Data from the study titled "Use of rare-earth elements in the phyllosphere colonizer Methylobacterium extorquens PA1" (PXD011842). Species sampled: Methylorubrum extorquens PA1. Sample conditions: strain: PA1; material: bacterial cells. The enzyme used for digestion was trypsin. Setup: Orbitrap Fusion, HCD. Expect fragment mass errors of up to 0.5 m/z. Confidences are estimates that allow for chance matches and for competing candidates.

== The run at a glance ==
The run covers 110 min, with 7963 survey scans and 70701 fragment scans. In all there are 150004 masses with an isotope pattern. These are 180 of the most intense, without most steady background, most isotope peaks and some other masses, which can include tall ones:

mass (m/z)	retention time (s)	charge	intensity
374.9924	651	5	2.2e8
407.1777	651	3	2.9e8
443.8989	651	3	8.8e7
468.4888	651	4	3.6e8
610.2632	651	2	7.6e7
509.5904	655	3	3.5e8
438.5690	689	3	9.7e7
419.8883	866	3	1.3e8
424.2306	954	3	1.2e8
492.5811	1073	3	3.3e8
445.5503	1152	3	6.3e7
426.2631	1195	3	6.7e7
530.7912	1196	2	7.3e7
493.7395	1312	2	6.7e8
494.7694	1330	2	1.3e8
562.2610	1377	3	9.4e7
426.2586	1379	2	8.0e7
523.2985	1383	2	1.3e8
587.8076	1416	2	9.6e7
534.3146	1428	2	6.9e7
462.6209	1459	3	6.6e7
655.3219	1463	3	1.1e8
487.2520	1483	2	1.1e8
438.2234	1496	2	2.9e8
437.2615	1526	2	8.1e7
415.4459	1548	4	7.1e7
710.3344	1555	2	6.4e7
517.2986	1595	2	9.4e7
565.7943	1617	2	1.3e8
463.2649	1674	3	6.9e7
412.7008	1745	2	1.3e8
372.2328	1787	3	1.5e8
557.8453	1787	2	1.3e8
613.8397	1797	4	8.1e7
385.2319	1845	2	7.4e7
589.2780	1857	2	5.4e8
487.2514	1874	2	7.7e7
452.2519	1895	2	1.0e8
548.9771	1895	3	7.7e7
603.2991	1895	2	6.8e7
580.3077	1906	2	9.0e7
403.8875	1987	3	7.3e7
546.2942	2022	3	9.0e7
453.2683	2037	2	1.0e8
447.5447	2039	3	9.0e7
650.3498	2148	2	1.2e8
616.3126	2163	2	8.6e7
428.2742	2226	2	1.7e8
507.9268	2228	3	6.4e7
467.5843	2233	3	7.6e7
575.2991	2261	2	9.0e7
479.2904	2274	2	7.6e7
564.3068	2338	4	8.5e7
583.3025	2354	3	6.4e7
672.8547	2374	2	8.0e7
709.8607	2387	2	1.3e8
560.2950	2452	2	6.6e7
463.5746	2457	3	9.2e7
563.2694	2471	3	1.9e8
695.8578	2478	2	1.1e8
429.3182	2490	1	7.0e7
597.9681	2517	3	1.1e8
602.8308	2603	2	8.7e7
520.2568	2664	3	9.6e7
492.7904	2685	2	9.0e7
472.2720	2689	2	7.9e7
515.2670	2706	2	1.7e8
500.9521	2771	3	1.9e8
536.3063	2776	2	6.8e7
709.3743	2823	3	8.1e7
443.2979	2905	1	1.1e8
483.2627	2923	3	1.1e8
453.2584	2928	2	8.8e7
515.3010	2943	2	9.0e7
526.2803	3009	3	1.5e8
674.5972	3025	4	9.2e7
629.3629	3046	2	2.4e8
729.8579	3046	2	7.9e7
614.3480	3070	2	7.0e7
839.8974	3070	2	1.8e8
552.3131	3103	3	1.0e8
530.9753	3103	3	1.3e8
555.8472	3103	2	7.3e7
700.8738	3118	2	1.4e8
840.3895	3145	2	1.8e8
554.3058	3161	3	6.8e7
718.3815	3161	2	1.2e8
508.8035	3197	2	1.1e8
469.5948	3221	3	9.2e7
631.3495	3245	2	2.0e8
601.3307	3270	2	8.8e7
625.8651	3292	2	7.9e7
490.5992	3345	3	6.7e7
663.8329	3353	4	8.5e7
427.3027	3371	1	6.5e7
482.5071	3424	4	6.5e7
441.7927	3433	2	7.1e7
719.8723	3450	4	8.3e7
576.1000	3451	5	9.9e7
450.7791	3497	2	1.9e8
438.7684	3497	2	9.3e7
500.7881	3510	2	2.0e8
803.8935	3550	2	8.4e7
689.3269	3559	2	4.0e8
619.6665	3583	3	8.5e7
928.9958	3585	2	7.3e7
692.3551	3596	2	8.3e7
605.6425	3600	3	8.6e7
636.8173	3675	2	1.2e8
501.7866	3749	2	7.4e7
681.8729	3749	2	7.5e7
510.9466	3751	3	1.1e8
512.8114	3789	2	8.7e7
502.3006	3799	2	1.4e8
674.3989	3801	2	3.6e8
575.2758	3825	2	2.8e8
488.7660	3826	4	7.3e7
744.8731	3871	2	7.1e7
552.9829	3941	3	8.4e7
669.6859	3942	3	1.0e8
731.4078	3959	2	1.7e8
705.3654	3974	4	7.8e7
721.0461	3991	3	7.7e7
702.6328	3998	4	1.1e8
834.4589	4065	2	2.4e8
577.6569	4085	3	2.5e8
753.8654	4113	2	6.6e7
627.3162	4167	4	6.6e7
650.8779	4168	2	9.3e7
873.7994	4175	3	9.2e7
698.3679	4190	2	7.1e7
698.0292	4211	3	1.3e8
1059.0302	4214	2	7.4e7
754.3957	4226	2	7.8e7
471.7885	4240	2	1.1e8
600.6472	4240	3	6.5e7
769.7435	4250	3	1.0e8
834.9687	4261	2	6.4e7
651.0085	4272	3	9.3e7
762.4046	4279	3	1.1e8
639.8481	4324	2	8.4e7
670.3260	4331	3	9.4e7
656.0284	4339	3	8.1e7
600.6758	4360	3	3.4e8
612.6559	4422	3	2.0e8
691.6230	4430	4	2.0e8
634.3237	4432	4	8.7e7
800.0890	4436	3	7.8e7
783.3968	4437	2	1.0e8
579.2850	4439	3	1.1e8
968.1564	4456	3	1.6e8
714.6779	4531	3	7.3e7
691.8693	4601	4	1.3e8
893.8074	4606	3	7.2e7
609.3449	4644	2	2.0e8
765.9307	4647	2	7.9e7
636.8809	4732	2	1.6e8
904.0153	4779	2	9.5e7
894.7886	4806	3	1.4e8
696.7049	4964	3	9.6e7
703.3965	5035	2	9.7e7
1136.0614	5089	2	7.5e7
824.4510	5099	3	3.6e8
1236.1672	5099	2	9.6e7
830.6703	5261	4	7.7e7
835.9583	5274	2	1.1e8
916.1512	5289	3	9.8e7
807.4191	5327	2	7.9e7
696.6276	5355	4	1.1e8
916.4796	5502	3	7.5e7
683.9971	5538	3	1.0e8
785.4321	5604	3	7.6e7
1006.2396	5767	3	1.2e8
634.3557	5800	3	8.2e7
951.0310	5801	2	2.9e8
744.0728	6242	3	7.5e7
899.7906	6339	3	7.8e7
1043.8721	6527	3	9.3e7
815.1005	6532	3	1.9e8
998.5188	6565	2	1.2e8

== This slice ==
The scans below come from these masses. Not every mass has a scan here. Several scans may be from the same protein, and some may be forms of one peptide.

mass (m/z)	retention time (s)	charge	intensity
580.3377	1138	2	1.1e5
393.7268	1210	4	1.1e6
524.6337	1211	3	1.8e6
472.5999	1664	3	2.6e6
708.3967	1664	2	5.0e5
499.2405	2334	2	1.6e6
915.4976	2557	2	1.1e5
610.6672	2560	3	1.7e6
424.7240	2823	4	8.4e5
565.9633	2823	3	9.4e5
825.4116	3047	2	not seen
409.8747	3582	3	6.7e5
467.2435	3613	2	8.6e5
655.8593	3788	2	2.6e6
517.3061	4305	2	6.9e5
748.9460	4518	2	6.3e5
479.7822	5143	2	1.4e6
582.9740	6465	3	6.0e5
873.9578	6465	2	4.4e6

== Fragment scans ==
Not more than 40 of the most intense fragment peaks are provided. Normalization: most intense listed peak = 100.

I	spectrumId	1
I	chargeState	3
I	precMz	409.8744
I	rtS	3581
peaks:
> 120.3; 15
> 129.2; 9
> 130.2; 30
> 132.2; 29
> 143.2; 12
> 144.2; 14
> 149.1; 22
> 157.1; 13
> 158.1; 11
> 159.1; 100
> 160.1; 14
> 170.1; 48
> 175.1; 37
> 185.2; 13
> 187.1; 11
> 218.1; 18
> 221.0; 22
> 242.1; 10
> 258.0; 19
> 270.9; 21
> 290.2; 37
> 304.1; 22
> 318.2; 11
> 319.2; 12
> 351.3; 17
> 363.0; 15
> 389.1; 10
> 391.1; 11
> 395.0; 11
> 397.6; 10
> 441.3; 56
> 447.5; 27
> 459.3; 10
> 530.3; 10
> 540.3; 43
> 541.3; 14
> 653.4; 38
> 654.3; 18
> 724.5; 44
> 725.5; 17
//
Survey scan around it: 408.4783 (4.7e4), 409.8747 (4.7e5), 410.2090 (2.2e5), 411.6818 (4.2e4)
First choice: WMWALVHER 99%
Protein: Methylmalonyl Co-A mutase-associated GTPase MeaB (meaB, A0AAX3WFM6, Methylorubrum extorquens)
Fragment matches: {"y1-H2O": 157.1, "imm W": 159.1, "y1": 175.1, "y4 2+": 270.9, "a2": 290.2, "y2": 304.1, "b2 or y5-H2O 2+": 318.2, "y6 2+": 363.0, "y3": 441.3, "y4": 540.3, "y4 isotope": 541.3, "y5": 653.4, "y5 isotope": 654.3, "y6": 724.5, "y6 isotope": 725.5}

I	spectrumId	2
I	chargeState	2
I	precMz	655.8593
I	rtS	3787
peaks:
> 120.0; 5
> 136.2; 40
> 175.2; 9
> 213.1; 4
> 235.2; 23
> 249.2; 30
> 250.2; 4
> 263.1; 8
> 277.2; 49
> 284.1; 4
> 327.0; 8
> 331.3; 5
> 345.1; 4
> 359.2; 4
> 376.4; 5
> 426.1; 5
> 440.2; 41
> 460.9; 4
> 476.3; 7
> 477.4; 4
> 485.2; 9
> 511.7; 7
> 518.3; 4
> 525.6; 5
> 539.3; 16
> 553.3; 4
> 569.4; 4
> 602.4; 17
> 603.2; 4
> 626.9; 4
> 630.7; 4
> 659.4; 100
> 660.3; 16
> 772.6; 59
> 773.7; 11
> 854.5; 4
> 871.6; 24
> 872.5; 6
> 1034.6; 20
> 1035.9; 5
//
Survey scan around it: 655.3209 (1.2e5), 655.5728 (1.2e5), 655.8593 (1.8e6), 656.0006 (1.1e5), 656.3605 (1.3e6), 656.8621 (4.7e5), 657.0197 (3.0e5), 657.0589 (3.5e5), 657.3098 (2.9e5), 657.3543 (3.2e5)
First choice: LYYVLGGGEAIR 99%
Protein: L,D-transpeptidase (KEC54_18330, A0AAX3WB33, Methylorubrum extorquens)
Fragment matches: {"imm Y": 136.2, "y1": 175.2, "a2": 249.2, "b2": 277.2, "y3": 359.2, "b3": 440.2, "b4": 539.3, "y6": 602.4, "y6 isotope": 603.2, "y7": 659.4, "y7 isotope": 660.3, "y8": 772.6, "y8 isotope": 773.7, "y9-NH3": 854.5, "y9": 871.6, "y9 isotope": 872.5, "y10": 1034.6}

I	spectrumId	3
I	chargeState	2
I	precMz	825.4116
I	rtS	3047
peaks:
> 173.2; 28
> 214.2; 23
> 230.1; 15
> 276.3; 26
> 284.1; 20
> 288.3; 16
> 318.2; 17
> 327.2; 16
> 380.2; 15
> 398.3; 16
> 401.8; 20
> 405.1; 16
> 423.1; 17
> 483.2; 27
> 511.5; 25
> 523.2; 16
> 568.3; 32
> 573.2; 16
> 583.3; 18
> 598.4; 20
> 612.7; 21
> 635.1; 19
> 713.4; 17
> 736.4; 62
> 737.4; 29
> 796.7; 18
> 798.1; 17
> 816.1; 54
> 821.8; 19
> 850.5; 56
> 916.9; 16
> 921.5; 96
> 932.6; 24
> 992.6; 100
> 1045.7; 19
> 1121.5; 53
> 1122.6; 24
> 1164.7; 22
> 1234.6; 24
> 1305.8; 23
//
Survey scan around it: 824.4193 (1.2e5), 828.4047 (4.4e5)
First choice: GSSIALEAANPAYETR 99%
Protein: LexA repressor (lexA, A0AAX3WH31, Methylorubrum extorquens)
Fragment matches: {"b3-H2O": 214.2, "y2": 276.3, "b4-H2O": 327.2, "b5-H2O": 398.3, "y3": 405.1, "b6-H2O": 511.5, "y4": 568.3, "y6": 736.4, "y6 isotope": 737.4, "parent-H2O 2+": 816.1, "y7": 850.5, "y8": 921.5, "y9": 992.6, "y10": 1121.5, "y10 isotope": 1122.6, "y11": 1234.6, "y12": 1305.8}

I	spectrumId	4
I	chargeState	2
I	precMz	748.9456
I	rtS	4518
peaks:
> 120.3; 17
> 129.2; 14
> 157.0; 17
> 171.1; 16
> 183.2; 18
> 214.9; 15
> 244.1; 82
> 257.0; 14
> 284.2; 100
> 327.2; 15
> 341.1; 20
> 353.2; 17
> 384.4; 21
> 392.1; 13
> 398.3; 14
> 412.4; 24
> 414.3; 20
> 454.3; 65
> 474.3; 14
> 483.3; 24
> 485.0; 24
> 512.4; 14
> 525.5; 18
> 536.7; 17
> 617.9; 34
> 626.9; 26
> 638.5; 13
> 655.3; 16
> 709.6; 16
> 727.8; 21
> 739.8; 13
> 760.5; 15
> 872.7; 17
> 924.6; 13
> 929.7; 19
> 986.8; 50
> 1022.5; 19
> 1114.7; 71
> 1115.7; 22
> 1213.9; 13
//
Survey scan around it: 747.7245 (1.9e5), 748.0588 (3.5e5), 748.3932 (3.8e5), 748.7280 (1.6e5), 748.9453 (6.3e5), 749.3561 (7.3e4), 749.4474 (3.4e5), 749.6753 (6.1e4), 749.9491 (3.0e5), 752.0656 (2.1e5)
First choice: GLIVGAGGYALAPIPK 99%
Protein: MxaL protein (mxaL, Q49141, Methylorubrum extorquens)
Fragment matches: {"y1-H2O": 129.2, "b2": 171.1, "y2": 244.1, "b3": 284.2, "a5": 412.4, "y4": 454.3, "a6": 483.3, "y5": 525.5, "y6": 638.5, "y7": 709.6, "y8": 872.7, "y9": 929.7, "y10": 986.8, "y12": 1114.7, "y12 isotope": 1115.7, "y13": 1213.9}

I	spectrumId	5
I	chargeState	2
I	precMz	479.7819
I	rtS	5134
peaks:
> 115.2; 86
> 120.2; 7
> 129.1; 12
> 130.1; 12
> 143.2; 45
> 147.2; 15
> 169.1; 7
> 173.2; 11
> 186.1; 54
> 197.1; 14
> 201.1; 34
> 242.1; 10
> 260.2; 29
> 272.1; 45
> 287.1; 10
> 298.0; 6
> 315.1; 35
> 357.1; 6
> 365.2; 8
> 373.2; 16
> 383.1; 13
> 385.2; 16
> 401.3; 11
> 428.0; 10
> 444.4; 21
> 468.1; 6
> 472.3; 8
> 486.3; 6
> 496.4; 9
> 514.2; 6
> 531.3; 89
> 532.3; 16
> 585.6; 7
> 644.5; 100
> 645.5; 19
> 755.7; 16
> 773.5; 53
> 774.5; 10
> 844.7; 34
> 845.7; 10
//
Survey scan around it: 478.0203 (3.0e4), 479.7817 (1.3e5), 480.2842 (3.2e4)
First choice: EAGGISALLK 99%
Protein: Major facilitator superfamily MFS_1 (TK0001_2619, A0A2N9APC5, Methylorubrum extorquens)
Fragment matches: {"y1-H2O": 129.1, "y1-NH3": 130.1, "y1": 147.2, "a2": 173.2, "b2": 201.1, "y2-H2O": 242.1, "y2": 260.2, "a4": 287.1, "b4-NH3": 298.0, "b4": 315.1, "y3": 373.2, "y4": 444.4, "y5-NH3": 514.2, "y5": 531.3, "y5 isotope": 532.3, "y6": 644.5, "y6 isotope": 645.5}

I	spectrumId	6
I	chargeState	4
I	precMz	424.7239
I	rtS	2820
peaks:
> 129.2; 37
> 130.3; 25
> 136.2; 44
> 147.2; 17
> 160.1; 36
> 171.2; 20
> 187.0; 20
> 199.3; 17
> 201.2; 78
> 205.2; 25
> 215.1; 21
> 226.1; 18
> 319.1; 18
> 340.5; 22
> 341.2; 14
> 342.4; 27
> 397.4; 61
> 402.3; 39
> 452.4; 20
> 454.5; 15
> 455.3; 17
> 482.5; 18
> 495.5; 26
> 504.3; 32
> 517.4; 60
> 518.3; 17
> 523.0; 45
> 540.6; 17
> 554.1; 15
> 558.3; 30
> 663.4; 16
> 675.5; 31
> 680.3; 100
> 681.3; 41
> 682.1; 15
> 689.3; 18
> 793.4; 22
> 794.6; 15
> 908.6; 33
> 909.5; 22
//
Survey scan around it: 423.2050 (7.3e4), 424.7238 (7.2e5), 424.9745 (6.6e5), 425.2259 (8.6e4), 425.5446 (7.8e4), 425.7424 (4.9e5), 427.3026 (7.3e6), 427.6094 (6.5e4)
First choice: MTNKDVVDLYDRVK 99%
Protein: L,D-transpeptidase (KEC54_18330, A0AAX3WB33, Methylorubrum extorquens)
Fragment matches: {"y1-H2O": 129.2, "imm Y": 136.2, "y1": 147.2, "a2": 205.2, "b2-H2O": 215.1, "a3": 319.1, "y6 2+": 397.4, "y3": 402.3, "b8 2+": 452.4, "y8-H2O 2+": 495.5, "y8 2+": 504.3, "y4": 517.4, "y4 isotope": 518.3, "y9 2+": 554.1, "y5-NH3": 663.4, "y11 2+": 675.5, "y5": 680.3, "y5 isotope": 681.3, "b6": 689.3, "y6": 793.4, "y6 isotope": 794.6, "y7": 908.6, "y7 isotope": 909.5}

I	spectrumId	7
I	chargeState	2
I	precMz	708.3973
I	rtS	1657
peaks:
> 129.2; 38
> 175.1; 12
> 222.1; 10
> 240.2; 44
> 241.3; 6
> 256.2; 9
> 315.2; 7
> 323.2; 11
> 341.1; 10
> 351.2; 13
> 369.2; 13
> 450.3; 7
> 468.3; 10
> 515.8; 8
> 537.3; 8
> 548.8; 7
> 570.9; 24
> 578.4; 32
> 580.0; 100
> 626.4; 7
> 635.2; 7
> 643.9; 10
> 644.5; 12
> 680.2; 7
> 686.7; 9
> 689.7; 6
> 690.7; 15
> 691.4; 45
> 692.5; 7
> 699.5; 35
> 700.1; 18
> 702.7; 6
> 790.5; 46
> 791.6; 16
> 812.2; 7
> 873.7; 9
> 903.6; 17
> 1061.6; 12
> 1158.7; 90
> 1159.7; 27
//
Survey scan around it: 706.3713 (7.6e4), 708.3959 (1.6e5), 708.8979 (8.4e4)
First choice: EKPGTIVISTSQR 99%
Protein: L,D-transpeptidase (KEC54_18330, A0AAX3WB33, Methylorubrum extorquens)
Fragment matches: {"y1": 175.1, "b2-H2O": 240.2, "y11-H2O 2+": 570.9, "y5": 578.4, "y11 2+": 580.0, "b6": 626.4, "y12 2+": 643.9, "y6": 691.4, "y6 isotope": 692.5, "parent-H2O 2+": 699.5, "y7": 790.5, "y7 isotope": 791.6, "y8": 903.6, "y10": 1061.6, "y11": 1158.7, "y11 isotope": 1159.7}

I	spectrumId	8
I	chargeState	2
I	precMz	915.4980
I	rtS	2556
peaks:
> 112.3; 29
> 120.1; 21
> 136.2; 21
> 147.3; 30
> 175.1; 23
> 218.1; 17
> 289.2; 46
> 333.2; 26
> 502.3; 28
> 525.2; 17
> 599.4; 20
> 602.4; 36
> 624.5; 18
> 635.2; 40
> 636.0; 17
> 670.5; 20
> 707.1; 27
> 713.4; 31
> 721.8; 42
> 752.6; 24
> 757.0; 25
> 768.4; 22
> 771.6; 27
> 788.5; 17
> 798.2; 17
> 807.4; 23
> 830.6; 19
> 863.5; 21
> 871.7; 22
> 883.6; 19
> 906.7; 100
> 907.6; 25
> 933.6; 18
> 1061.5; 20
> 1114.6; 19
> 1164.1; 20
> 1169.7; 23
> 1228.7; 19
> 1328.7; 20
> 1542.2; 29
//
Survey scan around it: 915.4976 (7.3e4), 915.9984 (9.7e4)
First choice: NAFIRPSPSSGTLGGVAAK 99%
Protein: Methylmalonyl Co-A mutase-associated GTPase MeaB (meaB, A0AAX3WFM6, Methylorubrum extorquens)
Fragment matches: {"imm F": 120.1, "y1": 147.3, "y2": 218.1, "y3": 289.2, "b3": 333.2, "y6": 502.3, "b5": 602.4, "b15 2+": 721.8, "b7-H2O": 768.4, "b16 2+": 771.6, "b8": 883.6, "parent-H2O 2+": 906.7, "b11": 1114.6, "y14": 1228.7, "b13": 1328.7}

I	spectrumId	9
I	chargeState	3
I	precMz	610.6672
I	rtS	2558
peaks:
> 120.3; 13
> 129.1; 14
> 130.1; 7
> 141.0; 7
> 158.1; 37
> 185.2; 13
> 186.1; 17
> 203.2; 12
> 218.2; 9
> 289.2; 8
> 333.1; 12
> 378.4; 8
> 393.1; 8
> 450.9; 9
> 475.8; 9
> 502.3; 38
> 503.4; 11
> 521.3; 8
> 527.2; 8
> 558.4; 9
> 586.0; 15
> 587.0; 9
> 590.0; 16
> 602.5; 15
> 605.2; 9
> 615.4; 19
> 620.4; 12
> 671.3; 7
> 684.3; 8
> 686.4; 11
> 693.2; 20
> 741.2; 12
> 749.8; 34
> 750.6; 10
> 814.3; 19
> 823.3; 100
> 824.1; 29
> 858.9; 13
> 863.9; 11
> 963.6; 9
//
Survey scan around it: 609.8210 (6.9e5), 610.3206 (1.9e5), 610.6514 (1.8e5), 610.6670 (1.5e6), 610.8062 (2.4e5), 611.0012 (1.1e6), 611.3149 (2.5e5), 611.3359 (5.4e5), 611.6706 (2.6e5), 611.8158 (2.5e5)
Same neutral mass as scan 8, in a different charge state and at about the same time. Recurring here: that scan's b3, b5, y2, y3 and y6.
First choice: NAFIRPSPSSGTLGGVAAK 99%
Protein: Methylmalonyl Co-A mutase-associated GTPase MeaB (meaB, A0AAX3WFM6, Methylorubrum extorquens)
Fragment matches: {"y1-H2O": 129.1, "a2": 158.1, "b2": 186.1, "y2": 218.2, "y3": 289.2, "b3": 333.1, "y9-H2O 2+": 378.4, "y6": 502.3, "y6 isotope": 503.4, "b5": 602.5, "y7": 615.4, "a6": 671.3, "y15 2+ or b14 2+": 693.2, "y16 2+": 749.8, "y17 2+": 823.3, "y18 2+": 858.9}

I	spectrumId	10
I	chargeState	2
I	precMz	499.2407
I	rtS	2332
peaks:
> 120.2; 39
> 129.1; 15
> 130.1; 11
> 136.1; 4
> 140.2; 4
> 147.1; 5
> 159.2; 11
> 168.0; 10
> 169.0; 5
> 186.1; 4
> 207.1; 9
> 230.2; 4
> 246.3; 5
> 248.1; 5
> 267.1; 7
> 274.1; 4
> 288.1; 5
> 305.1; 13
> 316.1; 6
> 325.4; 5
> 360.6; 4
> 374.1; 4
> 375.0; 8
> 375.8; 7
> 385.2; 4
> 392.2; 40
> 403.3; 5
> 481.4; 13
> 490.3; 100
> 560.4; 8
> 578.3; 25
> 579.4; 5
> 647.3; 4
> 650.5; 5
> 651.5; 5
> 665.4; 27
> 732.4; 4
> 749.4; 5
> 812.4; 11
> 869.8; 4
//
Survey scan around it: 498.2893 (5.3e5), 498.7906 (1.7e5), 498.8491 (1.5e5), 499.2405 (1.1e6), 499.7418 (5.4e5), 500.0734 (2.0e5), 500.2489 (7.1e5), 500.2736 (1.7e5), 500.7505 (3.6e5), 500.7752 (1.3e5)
First choice: QGFSWSGTK 99%
Protein: L,D-transpeptidase (KEC54_18330, A0AAX3WB33, Methylorubrum extorquens)
Fragment matches: {"imm F": 120.2, "y1-H2O": 129.1, "y1": 147.1, "imm W": 159.2, "b2-H2O": 168.0, "b2": 186.1, "y2-H2O": 230.2, "y2": 248.1, "y3-NH3": 288.1, "y3 or a3": 305.1, "b3-NH3": 316.1, "y4": 392.2, "b4-NH3": 403.3, "parent-H2O 2+": 490.3, "y5-H2O": 560.4, "y5": 578.3, "y5 isotope": 579.4, "y6-H2O": 647.3, "y6": 665.4, "b7-H2O": 732.4, "y7": 812.4}

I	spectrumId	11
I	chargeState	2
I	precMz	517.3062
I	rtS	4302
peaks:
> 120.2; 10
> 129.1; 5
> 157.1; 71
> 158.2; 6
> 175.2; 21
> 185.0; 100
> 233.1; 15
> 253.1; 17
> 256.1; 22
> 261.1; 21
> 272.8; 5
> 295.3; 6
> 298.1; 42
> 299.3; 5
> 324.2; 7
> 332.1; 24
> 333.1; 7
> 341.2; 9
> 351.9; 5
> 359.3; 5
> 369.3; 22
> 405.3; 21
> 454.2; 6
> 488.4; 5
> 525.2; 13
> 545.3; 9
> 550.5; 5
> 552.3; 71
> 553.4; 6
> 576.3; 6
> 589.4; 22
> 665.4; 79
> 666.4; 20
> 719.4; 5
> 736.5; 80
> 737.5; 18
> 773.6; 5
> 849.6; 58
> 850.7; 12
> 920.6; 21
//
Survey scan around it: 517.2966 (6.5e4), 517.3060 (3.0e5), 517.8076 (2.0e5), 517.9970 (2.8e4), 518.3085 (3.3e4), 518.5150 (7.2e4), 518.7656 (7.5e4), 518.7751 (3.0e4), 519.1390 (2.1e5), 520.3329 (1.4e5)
First choice: LALALFTER 99%
Protein: MxaL protein (mxaL, Q49141, Methylorubrum extorquens)
Fragment matches: {"imm F": 120.2, "a2": 157.1, "y1": 175.2, "b2": 185.0, "b3": 298.1, "y5-H2O 2+": 324.2, "b4": 369.3, "y3": 405.3, "y4": 552.3, "y4 isotope": 553.4, "y5": 665.4, "y5 isotope": 666.4, "y6-NH3": 719.4, "y6": 736.5, "y6 isotope": 737.5, "y7": 849.6, "y7 isotope": 850.7, "y8": 920.6}

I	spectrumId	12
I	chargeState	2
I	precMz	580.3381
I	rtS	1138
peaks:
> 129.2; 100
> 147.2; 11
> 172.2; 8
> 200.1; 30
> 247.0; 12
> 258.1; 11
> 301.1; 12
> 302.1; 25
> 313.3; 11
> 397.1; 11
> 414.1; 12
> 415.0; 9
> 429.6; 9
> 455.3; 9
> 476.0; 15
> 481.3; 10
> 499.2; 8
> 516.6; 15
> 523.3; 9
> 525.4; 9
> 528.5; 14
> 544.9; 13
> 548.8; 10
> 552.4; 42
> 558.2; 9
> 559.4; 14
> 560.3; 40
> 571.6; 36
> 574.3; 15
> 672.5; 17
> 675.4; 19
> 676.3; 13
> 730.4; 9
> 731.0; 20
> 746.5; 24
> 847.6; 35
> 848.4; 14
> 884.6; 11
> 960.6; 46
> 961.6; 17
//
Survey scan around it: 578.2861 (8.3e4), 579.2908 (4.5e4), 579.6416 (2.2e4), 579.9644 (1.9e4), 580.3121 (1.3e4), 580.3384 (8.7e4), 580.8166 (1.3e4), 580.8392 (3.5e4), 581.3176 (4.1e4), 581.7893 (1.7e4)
First choice: AKLTATGEIAGK 99%
Protein: Methylmalonyl Co-A mutase-associated GTPase MeaB (meaB, A0AAX3WFM6, Methylorubrum extorquens)
Fragment matches: {"y1-H2O": 129.2, "y1": 147.2, "a2": 172.2, "b2": 200.1, "y3-NH3": 258.1, "b3": 313.3, "y11 2+": 544.9, "parent-H2O 2+": 571.6, "y6": 574.3, "y7": 675.4, "y8": 746.5, "y9": 847.6, "y9 isotope": 848.4, "y10": 960.6, "y10 isotope": 961.6}

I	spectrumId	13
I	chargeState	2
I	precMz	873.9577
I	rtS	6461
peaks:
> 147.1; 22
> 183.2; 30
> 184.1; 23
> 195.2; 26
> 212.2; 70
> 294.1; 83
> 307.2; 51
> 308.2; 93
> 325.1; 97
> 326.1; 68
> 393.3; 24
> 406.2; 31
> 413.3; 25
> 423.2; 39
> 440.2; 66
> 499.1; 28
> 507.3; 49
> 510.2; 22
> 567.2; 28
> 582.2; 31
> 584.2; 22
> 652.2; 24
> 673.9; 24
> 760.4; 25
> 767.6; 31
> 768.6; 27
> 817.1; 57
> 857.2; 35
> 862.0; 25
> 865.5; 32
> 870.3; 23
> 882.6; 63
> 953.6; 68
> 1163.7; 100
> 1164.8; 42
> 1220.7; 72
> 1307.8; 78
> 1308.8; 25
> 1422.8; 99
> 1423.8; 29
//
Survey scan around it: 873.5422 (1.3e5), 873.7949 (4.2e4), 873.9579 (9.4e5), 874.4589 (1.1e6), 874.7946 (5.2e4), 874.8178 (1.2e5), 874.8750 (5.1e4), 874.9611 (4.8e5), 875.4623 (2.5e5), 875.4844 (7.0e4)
First choice: NPLDSGPLADFINVFK 99%
Protein: L,D-transpeptidase (KEC54_18330, A0AAX3WB33, Methylorubrum extorquens)
Fragment matches: {"y1": 147.1, "b2-NH3": 195.2, "b2": 212.2, "y2": 294.1, "b3-H2O": 307.2, "b3-NH3": 308.2, "y3": 393.3, "b4-NH3": 423.2, "b4": 440.2, "y4": 507.3, "b5-NH3": 510.2, "b6-NH3": 567.2, "b6": 584.2, "y6": 767.6, "y15 2+": 817.1, "y7": 882.6, "y8": 953.6, "y10": 1163.7, "y10 isotope": 1164.8, "y11": 1220.7, "y12": 1307.8, "y12 isotope": 1308.8, "y13": 1422.8, "y13 isotope": 1423.8}

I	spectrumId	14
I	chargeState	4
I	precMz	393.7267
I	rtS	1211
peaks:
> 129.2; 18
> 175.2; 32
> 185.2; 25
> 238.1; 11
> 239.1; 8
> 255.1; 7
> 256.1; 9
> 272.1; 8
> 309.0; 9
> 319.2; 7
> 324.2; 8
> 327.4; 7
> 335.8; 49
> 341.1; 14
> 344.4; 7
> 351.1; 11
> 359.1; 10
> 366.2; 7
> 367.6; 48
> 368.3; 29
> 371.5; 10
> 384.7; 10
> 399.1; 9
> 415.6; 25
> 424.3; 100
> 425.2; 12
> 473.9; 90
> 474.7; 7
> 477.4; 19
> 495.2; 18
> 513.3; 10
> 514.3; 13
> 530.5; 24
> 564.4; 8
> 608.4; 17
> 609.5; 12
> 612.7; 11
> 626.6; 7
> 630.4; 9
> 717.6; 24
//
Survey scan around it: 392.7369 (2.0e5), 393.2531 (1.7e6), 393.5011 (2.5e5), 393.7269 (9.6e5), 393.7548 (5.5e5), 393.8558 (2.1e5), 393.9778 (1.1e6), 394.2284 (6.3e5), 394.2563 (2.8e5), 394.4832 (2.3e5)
First choice: EKPGTIVISTSQRR 99%
Protein: L,D-transpeptidase (KEC54_18330, A0AAX3WB33, Methylorubrum extorquens)
Fragment matches: {"y1": 175.2, "y5 2+": 324.2, "a3": 327.4, "y6 2+": 367.6, "y7 2+": 424.3, "y8 2+": 473.9, "b5-H2O": 495.2, "b5": 513.3, "b10 2+": 514.3, "y9 2+": 530.5, "b6-H2O": 608.4, "b6": 626.6, "y5-NH3": 630.4}

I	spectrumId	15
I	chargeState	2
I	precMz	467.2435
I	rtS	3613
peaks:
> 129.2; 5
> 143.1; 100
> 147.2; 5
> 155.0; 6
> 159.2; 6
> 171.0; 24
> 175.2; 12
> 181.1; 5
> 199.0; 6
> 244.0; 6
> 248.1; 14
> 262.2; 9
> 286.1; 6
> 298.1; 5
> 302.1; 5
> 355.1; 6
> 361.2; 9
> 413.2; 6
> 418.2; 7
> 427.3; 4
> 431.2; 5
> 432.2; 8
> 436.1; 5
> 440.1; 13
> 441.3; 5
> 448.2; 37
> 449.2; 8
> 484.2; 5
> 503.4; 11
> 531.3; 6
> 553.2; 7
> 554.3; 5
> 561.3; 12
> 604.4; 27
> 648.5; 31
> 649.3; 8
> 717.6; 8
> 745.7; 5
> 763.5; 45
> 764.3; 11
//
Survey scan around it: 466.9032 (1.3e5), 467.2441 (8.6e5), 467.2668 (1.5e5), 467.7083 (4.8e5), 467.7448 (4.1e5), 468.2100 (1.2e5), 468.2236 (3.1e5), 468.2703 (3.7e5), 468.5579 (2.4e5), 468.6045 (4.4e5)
First choice: GLDSLWSR 99%
Protein: Methylmalonyl Co-A mutase-associated GTPase MeaB (meaB, A0AAX3WFM6, Methylorubrum extorquens)
Fragment matches: {"a2": 143.1, "imm W": 159.2, "b2": 171.0, "y1": 175.2, "y2": 262.2, "b3": 286.1, "y3-NH3": 431.2, "y3": 448.2, "y3 isotope": 449.2, "y4": 561.3, "y5": 648.5, "y5 isotope": 649.3, "y6": 763.5, "y6 isotope": 764.3}

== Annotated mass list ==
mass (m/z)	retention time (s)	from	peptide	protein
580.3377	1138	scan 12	AKLTATGEIAGK	meaB
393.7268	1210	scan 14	EKPGTIVISTSQRR	L,D-transpeptidase (A0AAX3WB33)
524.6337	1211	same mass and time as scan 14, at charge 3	EKPGTIVISTSQRR	L,D-transpeptidase (A0AAX3WB33)
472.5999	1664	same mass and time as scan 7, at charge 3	EKPGTIVISTSQR	L,D-transpeptidase (A0AAX3WB33)
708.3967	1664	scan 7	EKPGTIVISTSQR	L,D-transpeptidase (A0AAX3WB33)
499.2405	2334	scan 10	QGFSWSGTK	L,D-transpeptidase (A0AAX3WB33)
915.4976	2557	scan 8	NAFIRPSPSSGTLGGVAAK	meaB
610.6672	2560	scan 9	NAFIRPSPSSGTLGGVAAK	meaB
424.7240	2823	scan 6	MTNKDVVDLYDRVK	L,D-transpeptidase (A0AAX3WB33)
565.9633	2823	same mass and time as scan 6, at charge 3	MTNKDVVDLYDRVK	L,D-transpeptidase (A0AAX3WB33)
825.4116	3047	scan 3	GSSIALEAANPAYETR	lexA
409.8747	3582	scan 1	WMWALVHER	meaB
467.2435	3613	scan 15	GLDSLWSR	meaB
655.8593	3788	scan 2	LYYVLGGGEAIR	L,D-transpeptidase (A0AAX3WB33)
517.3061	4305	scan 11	LALALFTER	mxaL
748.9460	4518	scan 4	GLIVGAGGYALAPIPK	mxaL
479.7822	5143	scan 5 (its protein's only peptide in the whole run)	EAGGISALLK	Major facilitator superfamily MFS_1 (A0A2N9APC5) (rests on one peptide)
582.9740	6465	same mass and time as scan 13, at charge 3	NPLDSGPLADFINVFK	L,D-transpeptidase (A0AAX3WB33)
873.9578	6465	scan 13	NPLDSGPLADFINVFK	L,D-transpeptidase (A0AAX3WB33)

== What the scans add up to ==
- Scans 1, 8, 9, 12 and 15: 4 peptides of Methylmalonyl Co-A mutase-associated GTPase MeaB (meaB, A0AAX3WFM6, Methylorubrum extorquens). These scans cover residues 117-135, 247-254, 260-271 and 279-287 of its 329 residues.
- Scans 2, 6, 7, 10, 13 and 14: 6 peptides of L,D-transpeptidase (KEC54_18330, A0AAX3WB33, Methylorubrum extorquens). These scans cover residues 36-51, 66-91, 99-107 and 177-190 of its 199 residues.
- Scans 4 and 11: 2 peptides of MxaL protein (mxaL, Q49141, Methylorubrum extorquens). These scans cover residues 96-104 and 188-203 of its 336 residues.